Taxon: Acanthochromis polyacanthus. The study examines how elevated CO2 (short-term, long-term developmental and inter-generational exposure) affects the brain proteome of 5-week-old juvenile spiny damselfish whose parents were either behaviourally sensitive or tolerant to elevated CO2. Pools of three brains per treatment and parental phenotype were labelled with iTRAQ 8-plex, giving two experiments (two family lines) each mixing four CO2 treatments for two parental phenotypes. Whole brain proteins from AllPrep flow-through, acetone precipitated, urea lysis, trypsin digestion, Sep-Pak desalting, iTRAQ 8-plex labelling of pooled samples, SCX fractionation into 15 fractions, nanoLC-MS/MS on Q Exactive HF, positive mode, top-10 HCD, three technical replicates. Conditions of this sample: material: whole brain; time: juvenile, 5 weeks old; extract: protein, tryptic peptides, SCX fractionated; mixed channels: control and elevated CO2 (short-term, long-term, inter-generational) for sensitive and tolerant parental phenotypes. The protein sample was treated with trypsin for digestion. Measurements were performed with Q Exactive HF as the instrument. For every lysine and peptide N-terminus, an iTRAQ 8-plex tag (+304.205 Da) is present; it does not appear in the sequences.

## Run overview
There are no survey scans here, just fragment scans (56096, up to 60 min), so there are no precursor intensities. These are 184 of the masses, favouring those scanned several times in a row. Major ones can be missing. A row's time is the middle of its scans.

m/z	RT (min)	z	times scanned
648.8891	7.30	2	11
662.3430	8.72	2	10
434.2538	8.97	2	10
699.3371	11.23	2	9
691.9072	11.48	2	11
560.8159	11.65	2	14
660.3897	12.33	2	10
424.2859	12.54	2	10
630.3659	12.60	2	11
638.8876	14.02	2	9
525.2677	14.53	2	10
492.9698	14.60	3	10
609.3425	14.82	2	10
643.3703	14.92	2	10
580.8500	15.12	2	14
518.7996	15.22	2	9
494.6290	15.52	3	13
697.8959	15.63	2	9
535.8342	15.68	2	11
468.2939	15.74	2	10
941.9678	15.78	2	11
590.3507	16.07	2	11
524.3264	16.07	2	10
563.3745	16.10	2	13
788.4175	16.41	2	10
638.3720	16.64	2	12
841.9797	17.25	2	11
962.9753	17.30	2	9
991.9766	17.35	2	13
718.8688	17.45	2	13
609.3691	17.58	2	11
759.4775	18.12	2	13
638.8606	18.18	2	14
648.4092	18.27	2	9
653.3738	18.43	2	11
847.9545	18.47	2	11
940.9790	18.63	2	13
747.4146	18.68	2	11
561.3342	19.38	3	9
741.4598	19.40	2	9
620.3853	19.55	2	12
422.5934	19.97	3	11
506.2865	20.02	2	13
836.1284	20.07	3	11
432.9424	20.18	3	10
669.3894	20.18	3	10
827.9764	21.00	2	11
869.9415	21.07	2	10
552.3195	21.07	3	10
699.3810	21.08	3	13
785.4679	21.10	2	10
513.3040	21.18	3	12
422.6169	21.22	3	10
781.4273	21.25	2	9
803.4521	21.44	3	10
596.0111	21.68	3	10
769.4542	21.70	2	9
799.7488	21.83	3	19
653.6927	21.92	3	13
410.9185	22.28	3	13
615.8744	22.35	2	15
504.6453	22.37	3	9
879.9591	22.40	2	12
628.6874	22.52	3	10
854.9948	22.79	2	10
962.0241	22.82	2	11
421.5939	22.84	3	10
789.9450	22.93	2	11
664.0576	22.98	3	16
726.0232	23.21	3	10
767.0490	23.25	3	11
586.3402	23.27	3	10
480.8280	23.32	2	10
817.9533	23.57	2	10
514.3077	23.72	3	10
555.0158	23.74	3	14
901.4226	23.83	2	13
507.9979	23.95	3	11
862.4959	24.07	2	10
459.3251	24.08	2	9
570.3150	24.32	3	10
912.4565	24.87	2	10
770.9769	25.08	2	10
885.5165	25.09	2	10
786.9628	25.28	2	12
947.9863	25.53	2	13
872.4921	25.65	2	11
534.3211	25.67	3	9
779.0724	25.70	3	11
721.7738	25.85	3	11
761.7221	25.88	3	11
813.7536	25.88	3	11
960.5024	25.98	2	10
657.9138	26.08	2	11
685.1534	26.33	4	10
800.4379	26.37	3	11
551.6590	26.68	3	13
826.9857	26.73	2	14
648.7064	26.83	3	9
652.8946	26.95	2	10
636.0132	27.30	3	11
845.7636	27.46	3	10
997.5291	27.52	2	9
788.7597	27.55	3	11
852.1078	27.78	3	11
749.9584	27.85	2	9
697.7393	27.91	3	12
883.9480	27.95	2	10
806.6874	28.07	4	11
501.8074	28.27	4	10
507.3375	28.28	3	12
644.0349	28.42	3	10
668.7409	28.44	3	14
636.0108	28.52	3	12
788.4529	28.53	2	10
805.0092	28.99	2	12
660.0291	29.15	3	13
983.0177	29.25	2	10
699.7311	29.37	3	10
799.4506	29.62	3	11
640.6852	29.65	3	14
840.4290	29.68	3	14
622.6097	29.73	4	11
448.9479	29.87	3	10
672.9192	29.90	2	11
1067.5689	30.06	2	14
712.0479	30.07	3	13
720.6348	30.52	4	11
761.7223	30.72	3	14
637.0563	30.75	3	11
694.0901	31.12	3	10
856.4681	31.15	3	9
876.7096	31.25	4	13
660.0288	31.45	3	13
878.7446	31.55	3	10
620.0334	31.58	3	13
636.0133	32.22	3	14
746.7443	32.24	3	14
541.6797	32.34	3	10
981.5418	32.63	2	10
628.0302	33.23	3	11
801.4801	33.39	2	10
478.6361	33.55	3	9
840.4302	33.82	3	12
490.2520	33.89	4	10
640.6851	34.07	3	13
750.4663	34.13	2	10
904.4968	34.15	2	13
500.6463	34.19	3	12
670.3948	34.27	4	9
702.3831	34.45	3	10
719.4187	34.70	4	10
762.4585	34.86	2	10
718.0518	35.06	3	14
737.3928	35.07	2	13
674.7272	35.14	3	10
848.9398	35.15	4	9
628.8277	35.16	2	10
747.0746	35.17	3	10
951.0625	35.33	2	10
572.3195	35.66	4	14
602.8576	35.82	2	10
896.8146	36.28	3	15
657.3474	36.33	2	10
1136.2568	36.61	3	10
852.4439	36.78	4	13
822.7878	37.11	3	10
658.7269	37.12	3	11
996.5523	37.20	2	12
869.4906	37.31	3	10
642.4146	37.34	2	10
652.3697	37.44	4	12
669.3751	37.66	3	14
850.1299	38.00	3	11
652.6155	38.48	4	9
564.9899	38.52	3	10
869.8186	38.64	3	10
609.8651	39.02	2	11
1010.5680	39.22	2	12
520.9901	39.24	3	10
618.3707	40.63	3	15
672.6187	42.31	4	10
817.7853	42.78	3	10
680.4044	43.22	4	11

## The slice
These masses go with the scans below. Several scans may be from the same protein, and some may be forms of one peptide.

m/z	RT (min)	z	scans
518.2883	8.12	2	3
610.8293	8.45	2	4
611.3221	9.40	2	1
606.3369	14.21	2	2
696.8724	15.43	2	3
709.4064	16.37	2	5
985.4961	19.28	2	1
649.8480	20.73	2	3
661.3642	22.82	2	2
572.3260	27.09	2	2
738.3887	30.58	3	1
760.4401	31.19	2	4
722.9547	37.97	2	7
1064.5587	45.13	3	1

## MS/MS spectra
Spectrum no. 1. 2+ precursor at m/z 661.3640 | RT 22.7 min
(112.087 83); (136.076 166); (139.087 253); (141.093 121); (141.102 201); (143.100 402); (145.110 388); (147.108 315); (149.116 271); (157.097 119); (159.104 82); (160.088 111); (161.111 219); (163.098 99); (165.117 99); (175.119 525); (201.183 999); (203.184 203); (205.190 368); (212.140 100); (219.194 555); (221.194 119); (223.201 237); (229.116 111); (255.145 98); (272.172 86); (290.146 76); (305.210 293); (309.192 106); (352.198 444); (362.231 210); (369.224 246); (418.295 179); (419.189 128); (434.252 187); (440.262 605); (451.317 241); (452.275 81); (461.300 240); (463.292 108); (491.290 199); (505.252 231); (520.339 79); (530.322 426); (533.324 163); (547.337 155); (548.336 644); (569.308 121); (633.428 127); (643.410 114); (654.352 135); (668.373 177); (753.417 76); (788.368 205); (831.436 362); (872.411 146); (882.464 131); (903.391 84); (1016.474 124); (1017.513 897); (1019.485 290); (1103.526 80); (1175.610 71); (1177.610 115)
Fragment annotation: 112.087 is Imm-R-NH3; 136.076 is Imm-Y; 175.119 is y1; 255.145 is y2-NH3; 272.172 is y2; 305.210 is whole tag; 352.198 is y3-NH3; 369.224 is y3; 440.262 is y4; 463.292 is a1; 491.290 is b1; 569.308 is y5; 654.352 is b2; 668.373 is y6; 753.417 is b3; 831.436 is y7; 882.464 is b4
Candidate sequences:
  WYVEAPPR (confident)

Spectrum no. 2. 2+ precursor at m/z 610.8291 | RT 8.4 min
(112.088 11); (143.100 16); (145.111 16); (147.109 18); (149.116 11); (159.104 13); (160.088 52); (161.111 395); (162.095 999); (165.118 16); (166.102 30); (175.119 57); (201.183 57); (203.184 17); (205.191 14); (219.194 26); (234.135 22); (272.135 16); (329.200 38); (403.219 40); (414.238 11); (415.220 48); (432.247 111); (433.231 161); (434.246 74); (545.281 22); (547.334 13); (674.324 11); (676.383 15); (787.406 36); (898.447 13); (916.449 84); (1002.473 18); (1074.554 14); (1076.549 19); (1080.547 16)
Fragment annotation: 112.088 is Imm-R-NH3; 175.119 is y1; 272.135 is y2-NH3; 545.281 is y4; 547.334 is b2; 674.324 is y5; 676.383 is b3; 787.406 is y6
Candidate sequences:
  ELEQQNR (probable)

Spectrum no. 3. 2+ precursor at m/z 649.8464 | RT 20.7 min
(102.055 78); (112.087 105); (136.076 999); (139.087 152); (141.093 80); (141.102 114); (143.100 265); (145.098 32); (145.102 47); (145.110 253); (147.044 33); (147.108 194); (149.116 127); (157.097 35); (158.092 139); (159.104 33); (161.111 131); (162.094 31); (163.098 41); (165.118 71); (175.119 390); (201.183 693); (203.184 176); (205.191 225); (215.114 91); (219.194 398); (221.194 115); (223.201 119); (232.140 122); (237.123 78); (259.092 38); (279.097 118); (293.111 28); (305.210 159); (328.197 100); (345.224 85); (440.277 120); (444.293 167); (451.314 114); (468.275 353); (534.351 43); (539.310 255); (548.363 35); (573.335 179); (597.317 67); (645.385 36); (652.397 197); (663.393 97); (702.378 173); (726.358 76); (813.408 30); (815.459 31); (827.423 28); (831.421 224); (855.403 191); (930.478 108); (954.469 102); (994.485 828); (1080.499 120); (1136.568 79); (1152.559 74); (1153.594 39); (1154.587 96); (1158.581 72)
Fragment annotation: 102.055 is Imm-E; 112.087 is Imm-R-NH3; 136.076 is Imm-Y; 158.092 is y1-NH3; 175.119 is y1; 215.114 is y2-NH3; 232.140 is y2; 305.210 is whole tag; 328.197 is y3-NH3; 345.224 is y3; 440.277 is a1; 444.293 is y4; 468.275 is b1; 573.335 is y5; 597.317 is b2; 702.378 is y6; 726.358 is b3; 813.408 is y7-H2O; 831.421 is y7; 855.403 is b4; 954.469 is b5
Candidate sequences:
  YEEEVLGR (confident)

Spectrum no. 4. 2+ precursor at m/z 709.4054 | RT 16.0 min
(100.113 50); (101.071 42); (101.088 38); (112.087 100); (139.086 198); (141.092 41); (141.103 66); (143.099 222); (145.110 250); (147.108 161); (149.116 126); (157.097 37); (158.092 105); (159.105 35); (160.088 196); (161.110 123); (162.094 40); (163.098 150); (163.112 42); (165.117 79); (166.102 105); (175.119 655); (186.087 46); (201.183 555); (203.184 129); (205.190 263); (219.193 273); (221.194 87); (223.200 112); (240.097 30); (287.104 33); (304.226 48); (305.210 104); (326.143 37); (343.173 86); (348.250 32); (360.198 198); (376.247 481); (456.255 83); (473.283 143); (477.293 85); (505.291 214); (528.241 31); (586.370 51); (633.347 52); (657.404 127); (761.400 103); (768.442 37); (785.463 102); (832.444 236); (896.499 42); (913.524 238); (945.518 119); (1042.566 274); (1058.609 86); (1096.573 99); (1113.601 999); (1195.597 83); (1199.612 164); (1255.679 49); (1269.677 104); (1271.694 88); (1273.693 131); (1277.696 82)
Fragment annotation: 101.071 is Imm-Q; 112.087 is Imm-R-NH3; 158.092 is y1-NH3; 175.119 is y1; 305.210 is whole tag; 343.173 is y3-NH3; 348.250 is a1; 360.198 is y3; 376.247 is b1; 456.255 is y4-NH3; 473.283 is y4; 477.293 is a2; 505.291 is b2; 586.370 is y5; 633.347 is b3; 657.404 is y6; 761.400 is b4; 768.442 is y7-NH3; 785.463 is y7; 832.444 is b5; 896.499 is y8-NH3; 913.524 is y8; 945.518 is b6; 1042.566 is y9; 1058.609 is b7
Candidate sequences:
  AEQQAILGQR (confident)

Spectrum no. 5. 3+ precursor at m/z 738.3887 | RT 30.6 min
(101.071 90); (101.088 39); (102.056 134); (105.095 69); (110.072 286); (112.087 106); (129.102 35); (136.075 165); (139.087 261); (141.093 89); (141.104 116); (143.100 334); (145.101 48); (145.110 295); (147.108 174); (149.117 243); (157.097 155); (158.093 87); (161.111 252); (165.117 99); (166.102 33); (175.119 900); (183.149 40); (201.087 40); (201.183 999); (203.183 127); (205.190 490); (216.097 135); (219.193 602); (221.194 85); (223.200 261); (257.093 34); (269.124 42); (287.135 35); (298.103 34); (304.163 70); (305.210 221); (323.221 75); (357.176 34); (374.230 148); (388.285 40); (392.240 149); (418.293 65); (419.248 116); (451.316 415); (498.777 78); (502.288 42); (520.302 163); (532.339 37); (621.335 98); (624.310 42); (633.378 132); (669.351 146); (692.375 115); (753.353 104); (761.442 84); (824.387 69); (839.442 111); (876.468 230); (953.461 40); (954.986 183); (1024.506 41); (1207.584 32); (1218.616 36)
Fragment annotation: 101.071 is Imm-Q; 102.056 is Imm-E; 112.087 is Imm-R-NH3; 158.093 is y1-NH3; 175.119 is y1; 287.135 is y2-NH3; 304.163 is y2; 305.210 is whole tag; 357.176 is internal LQD; 392.240 is b1; 502.288 is b2-H2O; 520.302 is b2; 621.335 is y5; 633.378 is b3; 669.351 is y11²⁺; 692.375 is y6; 761.442 is b4; 839.442 is y7; 876.468 is b5; 1207.584 is y10-NH3; 1218.616 is b8
Candidate sequences:
  SQLQDLNDRFAGFIER (confident)

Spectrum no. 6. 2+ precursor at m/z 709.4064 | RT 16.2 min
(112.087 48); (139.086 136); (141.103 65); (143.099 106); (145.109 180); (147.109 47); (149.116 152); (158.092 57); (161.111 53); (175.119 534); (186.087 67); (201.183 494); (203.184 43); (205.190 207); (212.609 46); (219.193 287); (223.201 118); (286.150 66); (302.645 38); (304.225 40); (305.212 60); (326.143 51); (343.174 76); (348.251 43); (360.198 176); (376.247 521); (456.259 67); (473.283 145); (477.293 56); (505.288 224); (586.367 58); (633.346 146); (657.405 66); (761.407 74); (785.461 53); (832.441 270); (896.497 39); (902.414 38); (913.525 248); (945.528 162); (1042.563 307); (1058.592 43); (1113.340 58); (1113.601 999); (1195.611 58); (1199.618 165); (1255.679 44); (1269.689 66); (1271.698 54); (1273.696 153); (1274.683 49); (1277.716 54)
Same precursor as scan 4 and at about the same time. Recurring here: that scan's y1, y3, y4, y5, y6, y7, y8 and y9.
Fragment annotation: 112.087 is Imm-R-NH3; 158.092 is y1-NH3; 175.119 is y1; 186.087 is internal GQ; 286.150 is y2-NH3; 305.212 is whole tag; 343.174 is y3-NH3; 348.251 is a1; 360.198 is y3; 376.247 is b1; 456.259 is y4-NH3; 473.283 is y4; 477.293 is a2; 505.288 is b2; 586.367 is y5; 633.346 is b3; 657.405 is y6; 761.407 is b4; 785.461 is y7; 832.441 is b5; 896.497 is y8-NH3; 913.525 is y8; 945.528 is b6; 1042.563 is y9
Candidate sequences:
  AEQQAILGQR (confident)

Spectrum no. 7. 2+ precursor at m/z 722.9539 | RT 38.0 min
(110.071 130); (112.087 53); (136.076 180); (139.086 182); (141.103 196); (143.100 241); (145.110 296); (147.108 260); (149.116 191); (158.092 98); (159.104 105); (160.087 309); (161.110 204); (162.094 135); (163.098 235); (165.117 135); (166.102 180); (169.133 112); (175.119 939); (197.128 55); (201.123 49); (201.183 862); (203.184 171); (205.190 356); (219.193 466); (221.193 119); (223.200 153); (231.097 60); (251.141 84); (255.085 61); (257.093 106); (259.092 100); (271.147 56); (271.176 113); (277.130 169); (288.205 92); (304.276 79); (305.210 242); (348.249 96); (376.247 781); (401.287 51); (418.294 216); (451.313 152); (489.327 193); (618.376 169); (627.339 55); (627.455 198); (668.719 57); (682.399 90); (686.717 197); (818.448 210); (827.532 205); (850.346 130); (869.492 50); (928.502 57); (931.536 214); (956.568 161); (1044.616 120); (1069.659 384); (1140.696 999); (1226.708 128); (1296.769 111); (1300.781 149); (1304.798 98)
Fragment annotation: 112.087 is Imm-R-NH3; 158.092 is y1-NH3; 175.119 is y1; 271.176 is y2-NH3; 288.205 is y2; 305.210 is whole tag; 348.249 is a1; 376.247 is b1; 401.287 is y3; 489.327 is b2; 618.376 is b3; 627.455 is y5; 818.448 is b5; 827.532 is y7; 931.536 is b6; 956.568 is y8; 1044.616 is b7; 1069.659 is y9
Candidate sequences:
  ALEAELLLLR (confident)

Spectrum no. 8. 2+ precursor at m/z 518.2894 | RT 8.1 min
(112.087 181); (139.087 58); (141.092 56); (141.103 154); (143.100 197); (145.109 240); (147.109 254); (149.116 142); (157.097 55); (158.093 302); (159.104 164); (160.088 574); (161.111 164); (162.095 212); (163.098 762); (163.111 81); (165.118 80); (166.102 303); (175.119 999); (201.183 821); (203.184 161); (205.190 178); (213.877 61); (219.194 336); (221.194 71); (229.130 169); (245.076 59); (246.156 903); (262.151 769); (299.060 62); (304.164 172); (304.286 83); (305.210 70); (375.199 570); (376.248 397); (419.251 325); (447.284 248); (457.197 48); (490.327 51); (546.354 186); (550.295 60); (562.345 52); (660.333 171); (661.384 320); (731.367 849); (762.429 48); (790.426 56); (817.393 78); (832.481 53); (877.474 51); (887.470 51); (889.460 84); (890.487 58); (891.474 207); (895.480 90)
Fragment annotation: 112.087 is Imm-R-NH3; 158.093 is y1-NH3; 175.119 is y1; 229.130 is y2-NH3; 246.156 is y2; 305.210 is whole tag; 375.199 is y3; 376.248 is b1; 447.284 is b2; 546.354 is b3; 660.333 is y6; 661.384 is b4; 762.429 is a5; 790.426 is b5
Candidate sequences:
  AAVDEAR (confident)

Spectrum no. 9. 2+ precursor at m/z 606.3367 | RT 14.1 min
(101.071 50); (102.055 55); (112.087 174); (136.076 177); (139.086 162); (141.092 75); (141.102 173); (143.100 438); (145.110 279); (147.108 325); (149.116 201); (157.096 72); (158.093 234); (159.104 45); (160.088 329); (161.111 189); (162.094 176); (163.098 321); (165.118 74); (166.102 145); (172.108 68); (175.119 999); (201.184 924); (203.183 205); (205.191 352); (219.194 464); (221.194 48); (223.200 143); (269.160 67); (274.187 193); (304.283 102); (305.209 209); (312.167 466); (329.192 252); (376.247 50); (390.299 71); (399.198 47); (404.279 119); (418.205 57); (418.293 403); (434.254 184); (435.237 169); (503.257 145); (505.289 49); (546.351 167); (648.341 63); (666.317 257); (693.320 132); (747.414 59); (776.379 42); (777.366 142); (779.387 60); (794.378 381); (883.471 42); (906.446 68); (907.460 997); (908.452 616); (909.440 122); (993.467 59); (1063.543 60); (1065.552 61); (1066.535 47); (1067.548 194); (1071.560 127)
Fragment annotation: 101.071 is Imm-Q; 112.087 is Imm-R-NH3; 136.076 is Imm-Y; 158.093 is y1-NH3; 175.119 is y1; 305.209 is whole tag; 312.167 is y3-NH3; 329.192 is y3; 390.299 is a1; 399.198 is y4-NH3; 418.293 is b1; 503.257 is y5; 546.351 is b2; 666.317 is y6; 776.379 is y7-H2O; 777.366 is y7-NH3; 794.378 is y7; 883.471 is b5
Candidate sequences:
  LQYSSPGR (confident)

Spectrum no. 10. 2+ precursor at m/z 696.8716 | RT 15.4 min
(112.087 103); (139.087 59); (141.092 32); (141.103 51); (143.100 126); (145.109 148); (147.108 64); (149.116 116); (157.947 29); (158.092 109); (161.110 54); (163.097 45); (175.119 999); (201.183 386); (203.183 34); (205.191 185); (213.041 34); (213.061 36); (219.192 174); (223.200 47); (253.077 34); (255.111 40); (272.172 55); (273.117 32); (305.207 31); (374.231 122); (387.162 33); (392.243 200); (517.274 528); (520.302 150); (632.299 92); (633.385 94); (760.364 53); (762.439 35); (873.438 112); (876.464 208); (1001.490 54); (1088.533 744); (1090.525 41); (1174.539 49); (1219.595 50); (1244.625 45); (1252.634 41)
Against scan 5, the neutral mass is about 820.42 Da lighter. Shared peaks include scan 5's b1, b2, b3, b5 and y1.
Fragment annotation: 112.087 is Imm-R-NH3; 158.092 is y1-NH3; 175.119 is y1; 273.117 is y2-NH3; 387.162 is y3-NH3; 392.243 is b1; 517.274 is y4; 520.302 is b2; 632.299 is y5; 633.385 is b3; 760.364 is y6; 873.438 is y7; 876.464 is b5; 1001.490 is y8
Candidate sequences:
  SQLQDLNDR (confident)

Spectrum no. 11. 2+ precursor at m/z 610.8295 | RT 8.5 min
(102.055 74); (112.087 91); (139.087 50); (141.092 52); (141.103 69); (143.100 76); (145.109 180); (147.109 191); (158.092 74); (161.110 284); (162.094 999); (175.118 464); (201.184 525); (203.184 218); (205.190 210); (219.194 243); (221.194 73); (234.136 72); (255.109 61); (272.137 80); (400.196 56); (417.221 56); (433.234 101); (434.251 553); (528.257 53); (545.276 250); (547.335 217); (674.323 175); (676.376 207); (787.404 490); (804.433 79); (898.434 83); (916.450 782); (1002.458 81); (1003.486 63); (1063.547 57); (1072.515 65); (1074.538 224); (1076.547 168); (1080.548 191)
The same precursor as scan 2 and at about the same time. The peaks in common include scan 2's b2, b3, y1, y4, y5 and y6.
Fragment annotation: 102.055 is Imm-E; 112.087 is Imm-R-NH3; 158.092 is y1-NH3; 175.118 is y1; 272.137 is y2-NH3; 400.196 is y3-NH3; 417.221 is y3; 434.251 is b1; 528.257 is y4-NH3; 545.276 is y4; 547.335 is b2; 674.323 is y5; 676.376 is b3; 787.404 is y6; 804.433 is b4
Candidate sequences:
  ELEQQNR (confident)

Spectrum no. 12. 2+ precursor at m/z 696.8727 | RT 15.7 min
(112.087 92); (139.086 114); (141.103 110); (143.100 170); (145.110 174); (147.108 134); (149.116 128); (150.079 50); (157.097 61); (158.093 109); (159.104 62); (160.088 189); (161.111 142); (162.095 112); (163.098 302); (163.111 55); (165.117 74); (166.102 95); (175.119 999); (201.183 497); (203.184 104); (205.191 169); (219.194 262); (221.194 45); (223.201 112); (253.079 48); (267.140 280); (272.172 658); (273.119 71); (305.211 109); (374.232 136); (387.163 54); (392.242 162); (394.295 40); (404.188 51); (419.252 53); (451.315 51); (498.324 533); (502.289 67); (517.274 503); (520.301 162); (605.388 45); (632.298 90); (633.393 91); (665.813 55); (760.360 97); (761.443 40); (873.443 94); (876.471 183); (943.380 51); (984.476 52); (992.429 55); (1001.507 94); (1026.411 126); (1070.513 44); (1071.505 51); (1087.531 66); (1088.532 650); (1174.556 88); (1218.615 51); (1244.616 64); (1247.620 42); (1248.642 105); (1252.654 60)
Same precursor as scan 10 and at about the same time. The peaks in common include that scan's b3, b5, y1, y4, y5, y6, y7 and y8.
Fragment annotation: 112.087 is Imm-R-NH3; 158.093 is y1-NH3; 175.119 is y1; 273.119 is y2-NH3; 305.211 is whole tag; 387.163 is y3-NH3; 392.242 is b1; 404.188 is y3; 502.289 is b2-H2O; 517.274 is y4; 520.301 is b2; 605.388 is a3; 632.298 is y5; 633.393 is b3; 760.360 is y6; 761.443 is b4; 873.443 is y7; 876.471 is b5; 984.476 is y8-NH3; 1001.507 is y8; 1218.615 is b8
Candidate sequences:
  SQLQDLNDR (confident)

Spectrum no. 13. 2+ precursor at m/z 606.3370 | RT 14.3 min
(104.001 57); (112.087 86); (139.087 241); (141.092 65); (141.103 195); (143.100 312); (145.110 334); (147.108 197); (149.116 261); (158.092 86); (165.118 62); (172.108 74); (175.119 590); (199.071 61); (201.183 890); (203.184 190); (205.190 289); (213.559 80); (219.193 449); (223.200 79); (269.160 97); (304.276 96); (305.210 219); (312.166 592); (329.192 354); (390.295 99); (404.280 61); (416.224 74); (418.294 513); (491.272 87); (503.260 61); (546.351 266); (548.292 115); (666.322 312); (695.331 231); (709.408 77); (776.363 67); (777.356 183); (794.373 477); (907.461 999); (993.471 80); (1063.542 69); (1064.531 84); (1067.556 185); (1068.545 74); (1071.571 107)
The same precursor as scan 9 and at about the same time. Shared peaks include that scan's b1, b2, y1, y3, y5, y6 and y7.
Fragment annotation: 112.087 is Imm-R-NH3; 158.092 is y1-NH3; 175.119 is y1; 305.210 is whole tag; 312.166 is y3-NH3; 329.192 is y3; 390.295 is a1; 416.224 is y4; 418.294 is b1; 503.260 is y5; 546.351 is b2; 666.322 is y6; 709.408 is b3; 776.363 is y7-H2O; 777.356 is y7-NH3; 794.373 is y7
Candidate sequences:
  LQYSSPGR (confident)

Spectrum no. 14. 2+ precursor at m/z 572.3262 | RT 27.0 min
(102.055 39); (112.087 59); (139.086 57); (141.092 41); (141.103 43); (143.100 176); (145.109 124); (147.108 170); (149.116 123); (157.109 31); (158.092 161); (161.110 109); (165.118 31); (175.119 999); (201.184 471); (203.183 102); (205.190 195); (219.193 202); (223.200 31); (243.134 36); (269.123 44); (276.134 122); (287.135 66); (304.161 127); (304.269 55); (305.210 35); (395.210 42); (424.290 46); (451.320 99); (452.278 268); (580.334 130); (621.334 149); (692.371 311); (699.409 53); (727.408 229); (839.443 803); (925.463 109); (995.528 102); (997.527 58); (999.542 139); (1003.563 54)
Relative to scan 5, this peptide measures about 1069.51 Da lighter. Recurring here: that scan's y1, y2, y5 and y6.
Fragment annotation: 102.055 is Imm-E; 112.087 is Imm-R-NH3; 157.109 is y1-H2O; 158.092 is y1-NH3; 175.119 is y1; 276.134 is internal AGF; 287.135 is y2-NH3; 304.161 is y2; 305.210 is whole tag; 424.290 is a1; 452.278 is b1; 580.334 is b3; 621.334 is y5; 692.371 is y6; 699.409 is a4; 727.408 is b4
Candidate sequences:
  FAGFIER (confident)

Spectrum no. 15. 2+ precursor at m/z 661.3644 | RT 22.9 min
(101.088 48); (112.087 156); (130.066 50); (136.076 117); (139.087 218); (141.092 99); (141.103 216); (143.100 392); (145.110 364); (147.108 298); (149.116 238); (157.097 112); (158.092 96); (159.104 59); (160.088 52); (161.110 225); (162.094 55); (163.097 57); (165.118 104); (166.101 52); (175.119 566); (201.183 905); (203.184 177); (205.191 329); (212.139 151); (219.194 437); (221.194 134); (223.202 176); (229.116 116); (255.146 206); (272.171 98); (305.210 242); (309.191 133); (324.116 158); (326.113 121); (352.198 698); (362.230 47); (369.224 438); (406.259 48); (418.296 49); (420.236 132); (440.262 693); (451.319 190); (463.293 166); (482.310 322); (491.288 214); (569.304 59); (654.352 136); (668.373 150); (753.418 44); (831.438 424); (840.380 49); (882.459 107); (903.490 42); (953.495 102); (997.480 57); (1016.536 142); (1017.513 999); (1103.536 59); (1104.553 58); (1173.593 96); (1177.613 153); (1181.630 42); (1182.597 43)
The same precursor as scan 1 and at about the same time. Recurring here: scan 1's b4, y1, y2, y3, y4, y5, y6 and y7.
Fragment annotation: 112.087 is Imm-R-NH3; 136.076 is Imm-Y; 158.092 is y1-NH3; 175.119 is y1; 255.146 is y2-NH3; 272.171 is y2; 305.210 is whole tag; 352.198 is y3-NH3; 369.224 is y3; 440.262 is y4; 463.293 is a1; 491.288 is b1; 569.304 is y5; 654.352 is b2; 668.373 is y6; 753.418 is b3; 831.438 is y7; 882.459 is b4; 953.495 is b5
Candidate sequences:
  WYVEAPPR (confident)

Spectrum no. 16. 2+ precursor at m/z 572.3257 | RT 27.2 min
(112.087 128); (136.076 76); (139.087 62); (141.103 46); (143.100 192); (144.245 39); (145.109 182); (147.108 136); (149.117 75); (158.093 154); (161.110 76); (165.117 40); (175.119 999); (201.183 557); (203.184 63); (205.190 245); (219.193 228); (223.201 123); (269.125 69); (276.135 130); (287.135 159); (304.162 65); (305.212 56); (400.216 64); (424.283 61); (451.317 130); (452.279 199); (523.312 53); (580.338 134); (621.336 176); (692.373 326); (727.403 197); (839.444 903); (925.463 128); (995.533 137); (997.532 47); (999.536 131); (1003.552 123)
Same precursor as scan 14 and at about the same time. The peaks in common include that scan's b1, b3, b4, y1, y2, y5 and y6.
Fragment annotation: 112.087 is Imm-R-NH3; 158.093 is y1-NH3; 175.119 is y1; 276.135 is internal AGF; 287.135 is y2-NH3; 304.162 is y2; 305.212 is whole tag; 400.216 is y3-NH3; 424.283 is a1; 452.279 is b1; 523.312 is b2; 580.338 is b3; 621.336 is y5; 692.373 is y6; 727.403 is b4
Candidate sequences:
  FAGFIER (confident)

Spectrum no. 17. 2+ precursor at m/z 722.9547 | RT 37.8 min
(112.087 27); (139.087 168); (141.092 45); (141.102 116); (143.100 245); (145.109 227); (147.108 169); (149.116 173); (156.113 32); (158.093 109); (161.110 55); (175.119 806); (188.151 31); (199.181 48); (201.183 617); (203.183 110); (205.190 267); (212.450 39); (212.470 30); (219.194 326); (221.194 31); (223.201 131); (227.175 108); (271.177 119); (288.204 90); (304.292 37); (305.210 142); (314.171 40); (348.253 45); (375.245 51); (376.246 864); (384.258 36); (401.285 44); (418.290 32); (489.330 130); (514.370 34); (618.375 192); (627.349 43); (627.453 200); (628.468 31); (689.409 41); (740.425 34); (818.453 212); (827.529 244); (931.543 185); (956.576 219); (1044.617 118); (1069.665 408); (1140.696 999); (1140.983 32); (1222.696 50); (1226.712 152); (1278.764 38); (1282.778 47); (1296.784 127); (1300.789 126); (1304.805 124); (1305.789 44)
Same precursor as scan 7 and at about the same time. The peaks in common include scan 7's b7, y1, y2, y3, y5, y7, y8 and y9.
Fragment annotation: 112.087 is Imm-R-NH3; 158.093 is y1-NH3; 175.119 is y1; 199.181 is internal LL-CO; 227.175 is internal LL; 271.177 is y2-NH3; 288.204 is y2; 305.210 is whole tag; 314.171 is internal LEA; 348.253 is a1; 376.246 is b1; 384.258 is y3-NH3; 401.285 is y3; 489.330 is b2; 514.370 is y4; 618.375 is b3; 627.453 is y5; 689.409 is b4; 818.453 is b5; 827.529 is y7; 931.543 is b6; 956.576 is y8; 1044.617 is b7; 1069.665 is y9
Candidate sequences:
  ALEAELLLLR (confident)

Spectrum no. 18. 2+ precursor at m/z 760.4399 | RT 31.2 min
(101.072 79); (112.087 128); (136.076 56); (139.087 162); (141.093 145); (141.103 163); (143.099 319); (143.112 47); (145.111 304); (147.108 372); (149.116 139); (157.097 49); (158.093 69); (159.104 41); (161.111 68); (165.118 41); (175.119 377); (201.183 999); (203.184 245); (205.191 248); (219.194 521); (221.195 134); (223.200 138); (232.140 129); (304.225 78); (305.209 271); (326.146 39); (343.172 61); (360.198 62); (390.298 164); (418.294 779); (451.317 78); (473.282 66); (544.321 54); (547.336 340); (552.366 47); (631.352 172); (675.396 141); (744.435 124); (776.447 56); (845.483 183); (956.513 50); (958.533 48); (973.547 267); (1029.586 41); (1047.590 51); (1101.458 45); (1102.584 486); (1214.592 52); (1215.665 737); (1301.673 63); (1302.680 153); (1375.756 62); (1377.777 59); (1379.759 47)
Fragment annotation: 101.072 is Imm-Q; 112.087 is Imm-R-NH3; 158.093 is y1-NH3; 175.119 is y1; 232.140 is y2; 305.209 is whole tag; 343.172 is y3-NH3; 360.198 is y3; 390.298 is a1; 418.294 is b1; 473.282 is y4; 544.321 is y5; 547.336 is b2; 631.352 is y6; 675.396 is b3; 744.435 is y7; 776.447 is b4; 845.483 is y8; 956.513 is y9-NH3; 973.547 is y9; 1029.586 is b7-H2O; 1047.590 is b7; 1102.584 is y10
Candidate sequences:
  LEQTLSALQGR (confident)

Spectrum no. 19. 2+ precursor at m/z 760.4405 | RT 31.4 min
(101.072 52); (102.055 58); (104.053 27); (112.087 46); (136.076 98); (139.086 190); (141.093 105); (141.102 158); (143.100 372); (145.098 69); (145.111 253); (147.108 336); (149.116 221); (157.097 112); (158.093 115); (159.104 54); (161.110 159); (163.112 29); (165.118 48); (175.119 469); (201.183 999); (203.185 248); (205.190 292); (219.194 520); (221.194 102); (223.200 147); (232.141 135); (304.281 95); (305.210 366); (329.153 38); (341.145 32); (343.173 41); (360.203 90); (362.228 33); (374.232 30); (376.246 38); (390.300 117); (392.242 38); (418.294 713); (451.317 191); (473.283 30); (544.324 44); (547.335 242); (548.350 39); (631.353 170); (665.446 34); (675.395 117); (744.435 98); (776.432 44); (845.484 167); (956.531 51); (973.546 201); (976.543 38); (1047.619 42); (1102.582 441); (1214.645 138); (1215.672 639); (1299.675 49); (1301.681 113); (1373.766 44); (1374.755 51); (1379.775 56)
The same precursor as scan 18 and at about the same time. Shared peaks include scan 18's y3, y4, y5, y6, y7, y8, y9 and y10.
Fragment annotation: 101.072 is Imm-Q; 102.055 is Imm-E; 112.087 is Imm-R-NH3; 158.093 is y1-NH3; 175.119 is y1; 232.141 is y2; 343.173 is y3-NH3; 360.203 is y3; 390.300 is a1; 418.294 is b1; 473.283 is y4; 544.324 is y5; 547.335 is b2; 631.353 is y6; 675.395 is b3; 744.435 is y7; 776.432 is b4; 845.484 is y8; 956.531 is y9-NH3; 973.546 is y9; 976.543 is b6; 1047.619 is b7; 1102.582 is y10
Candidate sequences:
  LEQTLSALQGR (confident)

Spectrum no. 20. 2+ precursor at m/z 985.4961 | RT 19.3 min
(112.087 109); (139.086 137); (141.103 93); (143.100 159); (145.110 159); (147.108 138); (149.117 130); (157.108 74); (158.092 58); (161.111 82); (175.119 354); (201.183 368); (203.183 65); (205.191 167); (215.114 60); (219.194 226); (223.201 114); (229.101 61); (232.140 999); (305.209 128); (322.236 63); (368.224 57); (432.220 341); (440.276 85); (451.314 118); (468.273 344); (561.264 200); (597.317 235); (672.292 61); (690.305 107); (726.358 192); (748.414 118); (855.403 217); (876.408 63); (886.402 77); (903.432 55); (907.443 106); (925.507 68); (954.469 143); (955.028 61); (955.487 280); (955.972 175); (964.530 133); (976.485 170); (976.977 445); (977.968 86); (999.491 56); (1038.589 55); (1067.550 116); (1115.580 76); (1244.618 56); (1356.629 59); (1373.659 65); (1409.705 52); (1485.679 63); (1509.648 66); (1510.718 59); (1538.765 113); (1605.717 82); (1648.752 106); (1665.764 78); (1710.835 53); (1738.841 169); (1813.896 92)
Compared with scan 3, this peptide measures about 671.30 Da heavier. Shared peaks include that scan's b1, b2, b3, b4, b5, y1 and y2. Shifted by that mass: scan 3's y4 to 1115.580 (y10 here), y5 to 1244.618 (y11 here), y6 to 1373.659 (y12 here).
Fragment annotation: 112.087 is Imm-R-NH3; 157.108 is y1-H2O; 158.092 is y1-NH3; 175.119 is y1; 215.114 is y2-NH3; 232.140 is y2; 432.220 is y4; 440.276 is a1; 468.273 is b1; 561.264 is y5; 597.317 is b2; 672.292 is y6-H2O; 690.305 is y6; 726.358 is b3; 855.403 is b4; 886.402 is y8-NH3; 903.432 is y8; 954.469 is b5; 976.485 is precursor-H2O²⁺; 976.977 is precursor-NH3²⁺; 999.491 is y9-NH3; 1067.550 is b6; 1115.580 is y10; 1244.618 is y11; 1356.629 is y12-NH3; 1373.659 is y12; 1409.705 is b9; 1485.679 is y13-NH3; 1538.765 is b10; 1738.841 is b12
Candidate sequences:
  YEEEVLGREEAEGR (confident)

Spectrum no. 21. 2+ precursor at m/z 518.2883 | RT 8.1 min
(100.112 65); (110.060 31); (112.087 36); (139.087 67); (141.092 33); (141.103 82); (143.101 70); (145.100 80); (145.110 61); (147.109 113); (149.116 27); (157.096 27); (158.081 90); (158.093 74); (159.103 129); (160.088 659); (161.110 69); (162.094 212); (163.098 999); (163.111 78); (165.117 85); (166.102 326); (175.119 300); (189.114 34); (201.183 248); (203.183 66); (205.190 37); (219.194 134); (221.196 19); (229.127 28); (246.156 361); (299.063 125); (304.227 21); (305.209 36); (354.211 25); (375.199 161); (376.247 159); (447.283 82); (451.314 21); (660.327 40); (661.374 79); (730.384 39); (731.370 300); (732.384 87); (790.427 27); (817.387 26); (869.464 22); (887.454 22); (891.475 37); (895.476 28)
Same precursor as scan 8 and at about the same time. The peaks in common include that scan's b1, b2, b4, b5, y1, y2, y3 and y6.
Fragment annotation: 112.087 is Imm-R-NH3; 158.093 is y1-NH3; 175.119 is y1; 229.127 is y2-NH3; 246.156 is y2; 305.209 is whole tag; 375.199 is y3; 376.247 is b1; 447.283 is b2; 660.327 is y6; 661.374 is b4; 790.427 is b5
Candidate sequences:
  AAVDEAR (confident)

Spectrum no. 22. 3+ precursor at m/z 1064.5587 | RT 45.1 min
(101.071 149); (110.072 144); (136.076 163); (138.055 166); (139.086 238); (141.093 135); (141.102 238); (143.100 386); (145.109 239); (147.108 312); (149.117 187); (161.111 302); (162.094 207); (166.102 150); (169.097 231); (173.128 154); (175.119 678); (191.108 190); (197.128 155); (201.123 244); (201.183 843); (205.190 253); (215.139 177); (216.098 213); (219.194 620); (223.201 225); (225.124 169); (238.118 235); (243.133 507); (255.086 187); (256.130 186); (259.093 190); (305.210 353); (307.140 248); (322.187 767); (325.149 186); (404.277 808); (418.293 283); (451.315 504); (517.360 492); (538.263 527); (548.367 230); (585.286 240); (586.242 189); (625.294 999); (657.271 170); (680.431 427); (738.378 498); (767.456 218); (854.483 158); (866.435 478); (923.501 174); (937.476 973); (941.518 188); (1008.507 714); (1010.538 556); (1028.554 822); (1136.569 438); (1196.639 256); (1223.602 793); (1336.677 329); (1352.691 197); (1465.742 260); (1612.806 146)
Fragment annotation: 101.071 is Imm-Q; 136.076 is Imm-Y; 141.102 is internal PA-CO; 169.097 is internal PA; 173.128 is internal SL-CO; 175.119 is y1; 201.123 is internal SL; 215.139 is internal LE-CO; 216.098 is internal SQ; 225.124 is internal LE-H2O; 238.118 is internal SPA-H2O; 243.133 is internal LE; 256.130 is internal SPA; 305.210 is whole tag; 322.187 is y2; 404.277 is b1; 517.360 is b2; 538.263 is y4; 585.286 is internal PASSLE; 625.294 is y5; 680.431 is b3; 738.378 is y6; 767.456 is b4; 854.483 is b5; 866.435 is y7; 923.501 is b6-H2O; 937.476 is y8; 941.518 is b6; 1008.507 is y9; 1010.538 is b7-H2O; 1028.554 is b7; 1136.569 is y10; 1196.639 is b9; 1223.602 is y11; 1336.677 is y12; 1352.691 is b11-H2O; 1465.742 is y13; 1612.806 is b13
Candidate sequences:
  VLYSSSSPASSLELELSQAAQISSEFR with an M+1 precursor (confident)

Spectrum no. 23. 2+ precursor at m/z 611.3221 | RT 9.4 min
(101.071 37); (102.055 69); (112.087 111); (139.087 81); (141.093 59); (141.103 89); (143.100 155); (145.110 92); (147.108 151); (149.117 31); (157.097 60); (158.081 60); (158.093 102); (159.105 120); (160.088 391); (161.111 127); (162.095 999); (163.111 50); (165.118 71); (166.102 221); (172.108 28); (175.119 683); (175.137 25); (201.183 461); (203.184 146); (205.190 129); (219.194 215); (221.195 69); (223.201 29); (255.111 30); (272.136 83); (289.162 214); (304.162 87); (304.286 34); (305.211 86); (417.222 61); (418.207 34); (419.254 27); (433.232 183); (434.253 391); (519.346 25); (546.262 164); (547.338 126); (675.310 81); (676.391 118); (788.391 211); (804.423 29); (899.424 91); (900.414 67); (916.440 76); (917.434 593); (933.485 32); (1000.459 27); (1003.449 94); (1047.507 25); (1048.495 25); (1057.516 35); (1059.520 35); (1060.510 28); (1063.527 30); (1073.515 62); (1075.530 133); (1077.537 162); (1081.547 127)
Relative to scan 11, this peptide measures about 0.99 Da heavier. Recurring here: that scan's b1, b2, b3, y1 and y3. Moved by the same mass: scan 11's y4 to 546.262, y5 to 675.310, y6 to 788.391.
Fragment annotation: 101.071 is Imm-Q; 102.055 is Imm-E; 112.087 is Imm-R-NH3; 158.093 is y1-NH3; 175.119 is y1; 272.136 is y2-NH3; 289.162 is y2; 305.211 is whole tag; 417.222 is y3; 434.253 is b1; 519.346 is a2; 546.262 is y4; 547.338 is b2; 675.310 is y5; 676.391 is b3; 788.391 is y6; 916.440 is b5-NH3; 933.485 is b5; 1047.507 is b6
Candidate sequences:
  ELEQ(+0.98)QNR (possible)
  ELEQQ(+0.98)NR (possible)
Too few site-determining ions to place the modification firmly.

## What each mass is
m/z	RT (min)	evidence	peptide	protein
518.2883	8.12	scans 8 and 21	AAVDEAR	Neurofilament light chain (A0A3Q1F9E6)
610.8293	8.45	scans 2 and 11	ELEQQNR	Neurofilament light chain (A0A3Q1F9E6)
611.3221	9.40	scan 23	ELEQ(+0.98)QNR (site uncertain)	Neurofilament light chain (A0A3Q1F9E6)
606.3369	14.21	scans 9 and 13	LQYSSPGR	Neurofilament light chain (A0A3Q1F9E6)
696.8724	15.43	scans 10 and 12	SQLQDLNDR	Neurofilament light chain (A0A3Q1F9E6)
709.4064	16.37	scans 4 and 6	AEQQAILGQR	Neurofilament light chain (A0A3Q1F9E6)
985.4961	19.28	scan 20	YEEEVLGREEAEGR	Neurofilament light chain (A0A3Q1F9E6)
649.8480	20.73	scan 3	YEEEVLGR	Neurofilament light chain (A0A3Q1F9E6)
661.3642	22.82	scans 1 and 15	WYVEAPPR	Neurofilament light chain (A0A3Q1F9E6)
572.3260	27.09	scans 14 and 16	FAGFIER	Neurofilament light chain (A0A3Q1F9E6)
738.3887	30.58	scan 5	SQLQDLNDRFAGFIER	Neurofilament light chain (A0A3Q1F9E6)
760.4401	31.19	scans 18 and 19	LEQTLSALQGR	Neurofilament light chain (A0A3Q1F9E6)
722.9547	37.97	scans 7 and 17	ALEAELLLLR	Neurofilament light chain (A0A3Q1F9E6)
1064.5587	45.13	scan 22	VLYSSSSPASSLELELSQAAQISSEFR with an M+1 precursor	Neurofilament light chain (A0A3Q1F9E6)

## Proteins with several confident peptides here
- Scans 1, 2, 3, 4, 5, 6, 7, 8, 9, 10, 11, 12, 13, 14, 15, 16, 17, 18, 19, 20, 21, 22 and 23: 13 peptides of Neurofilament light chain (A0A3Q1F9E6). These scans cover residues 18-25, 48-82, 90-105, 108-124, 146-162 and 165-189 of its 540 residues.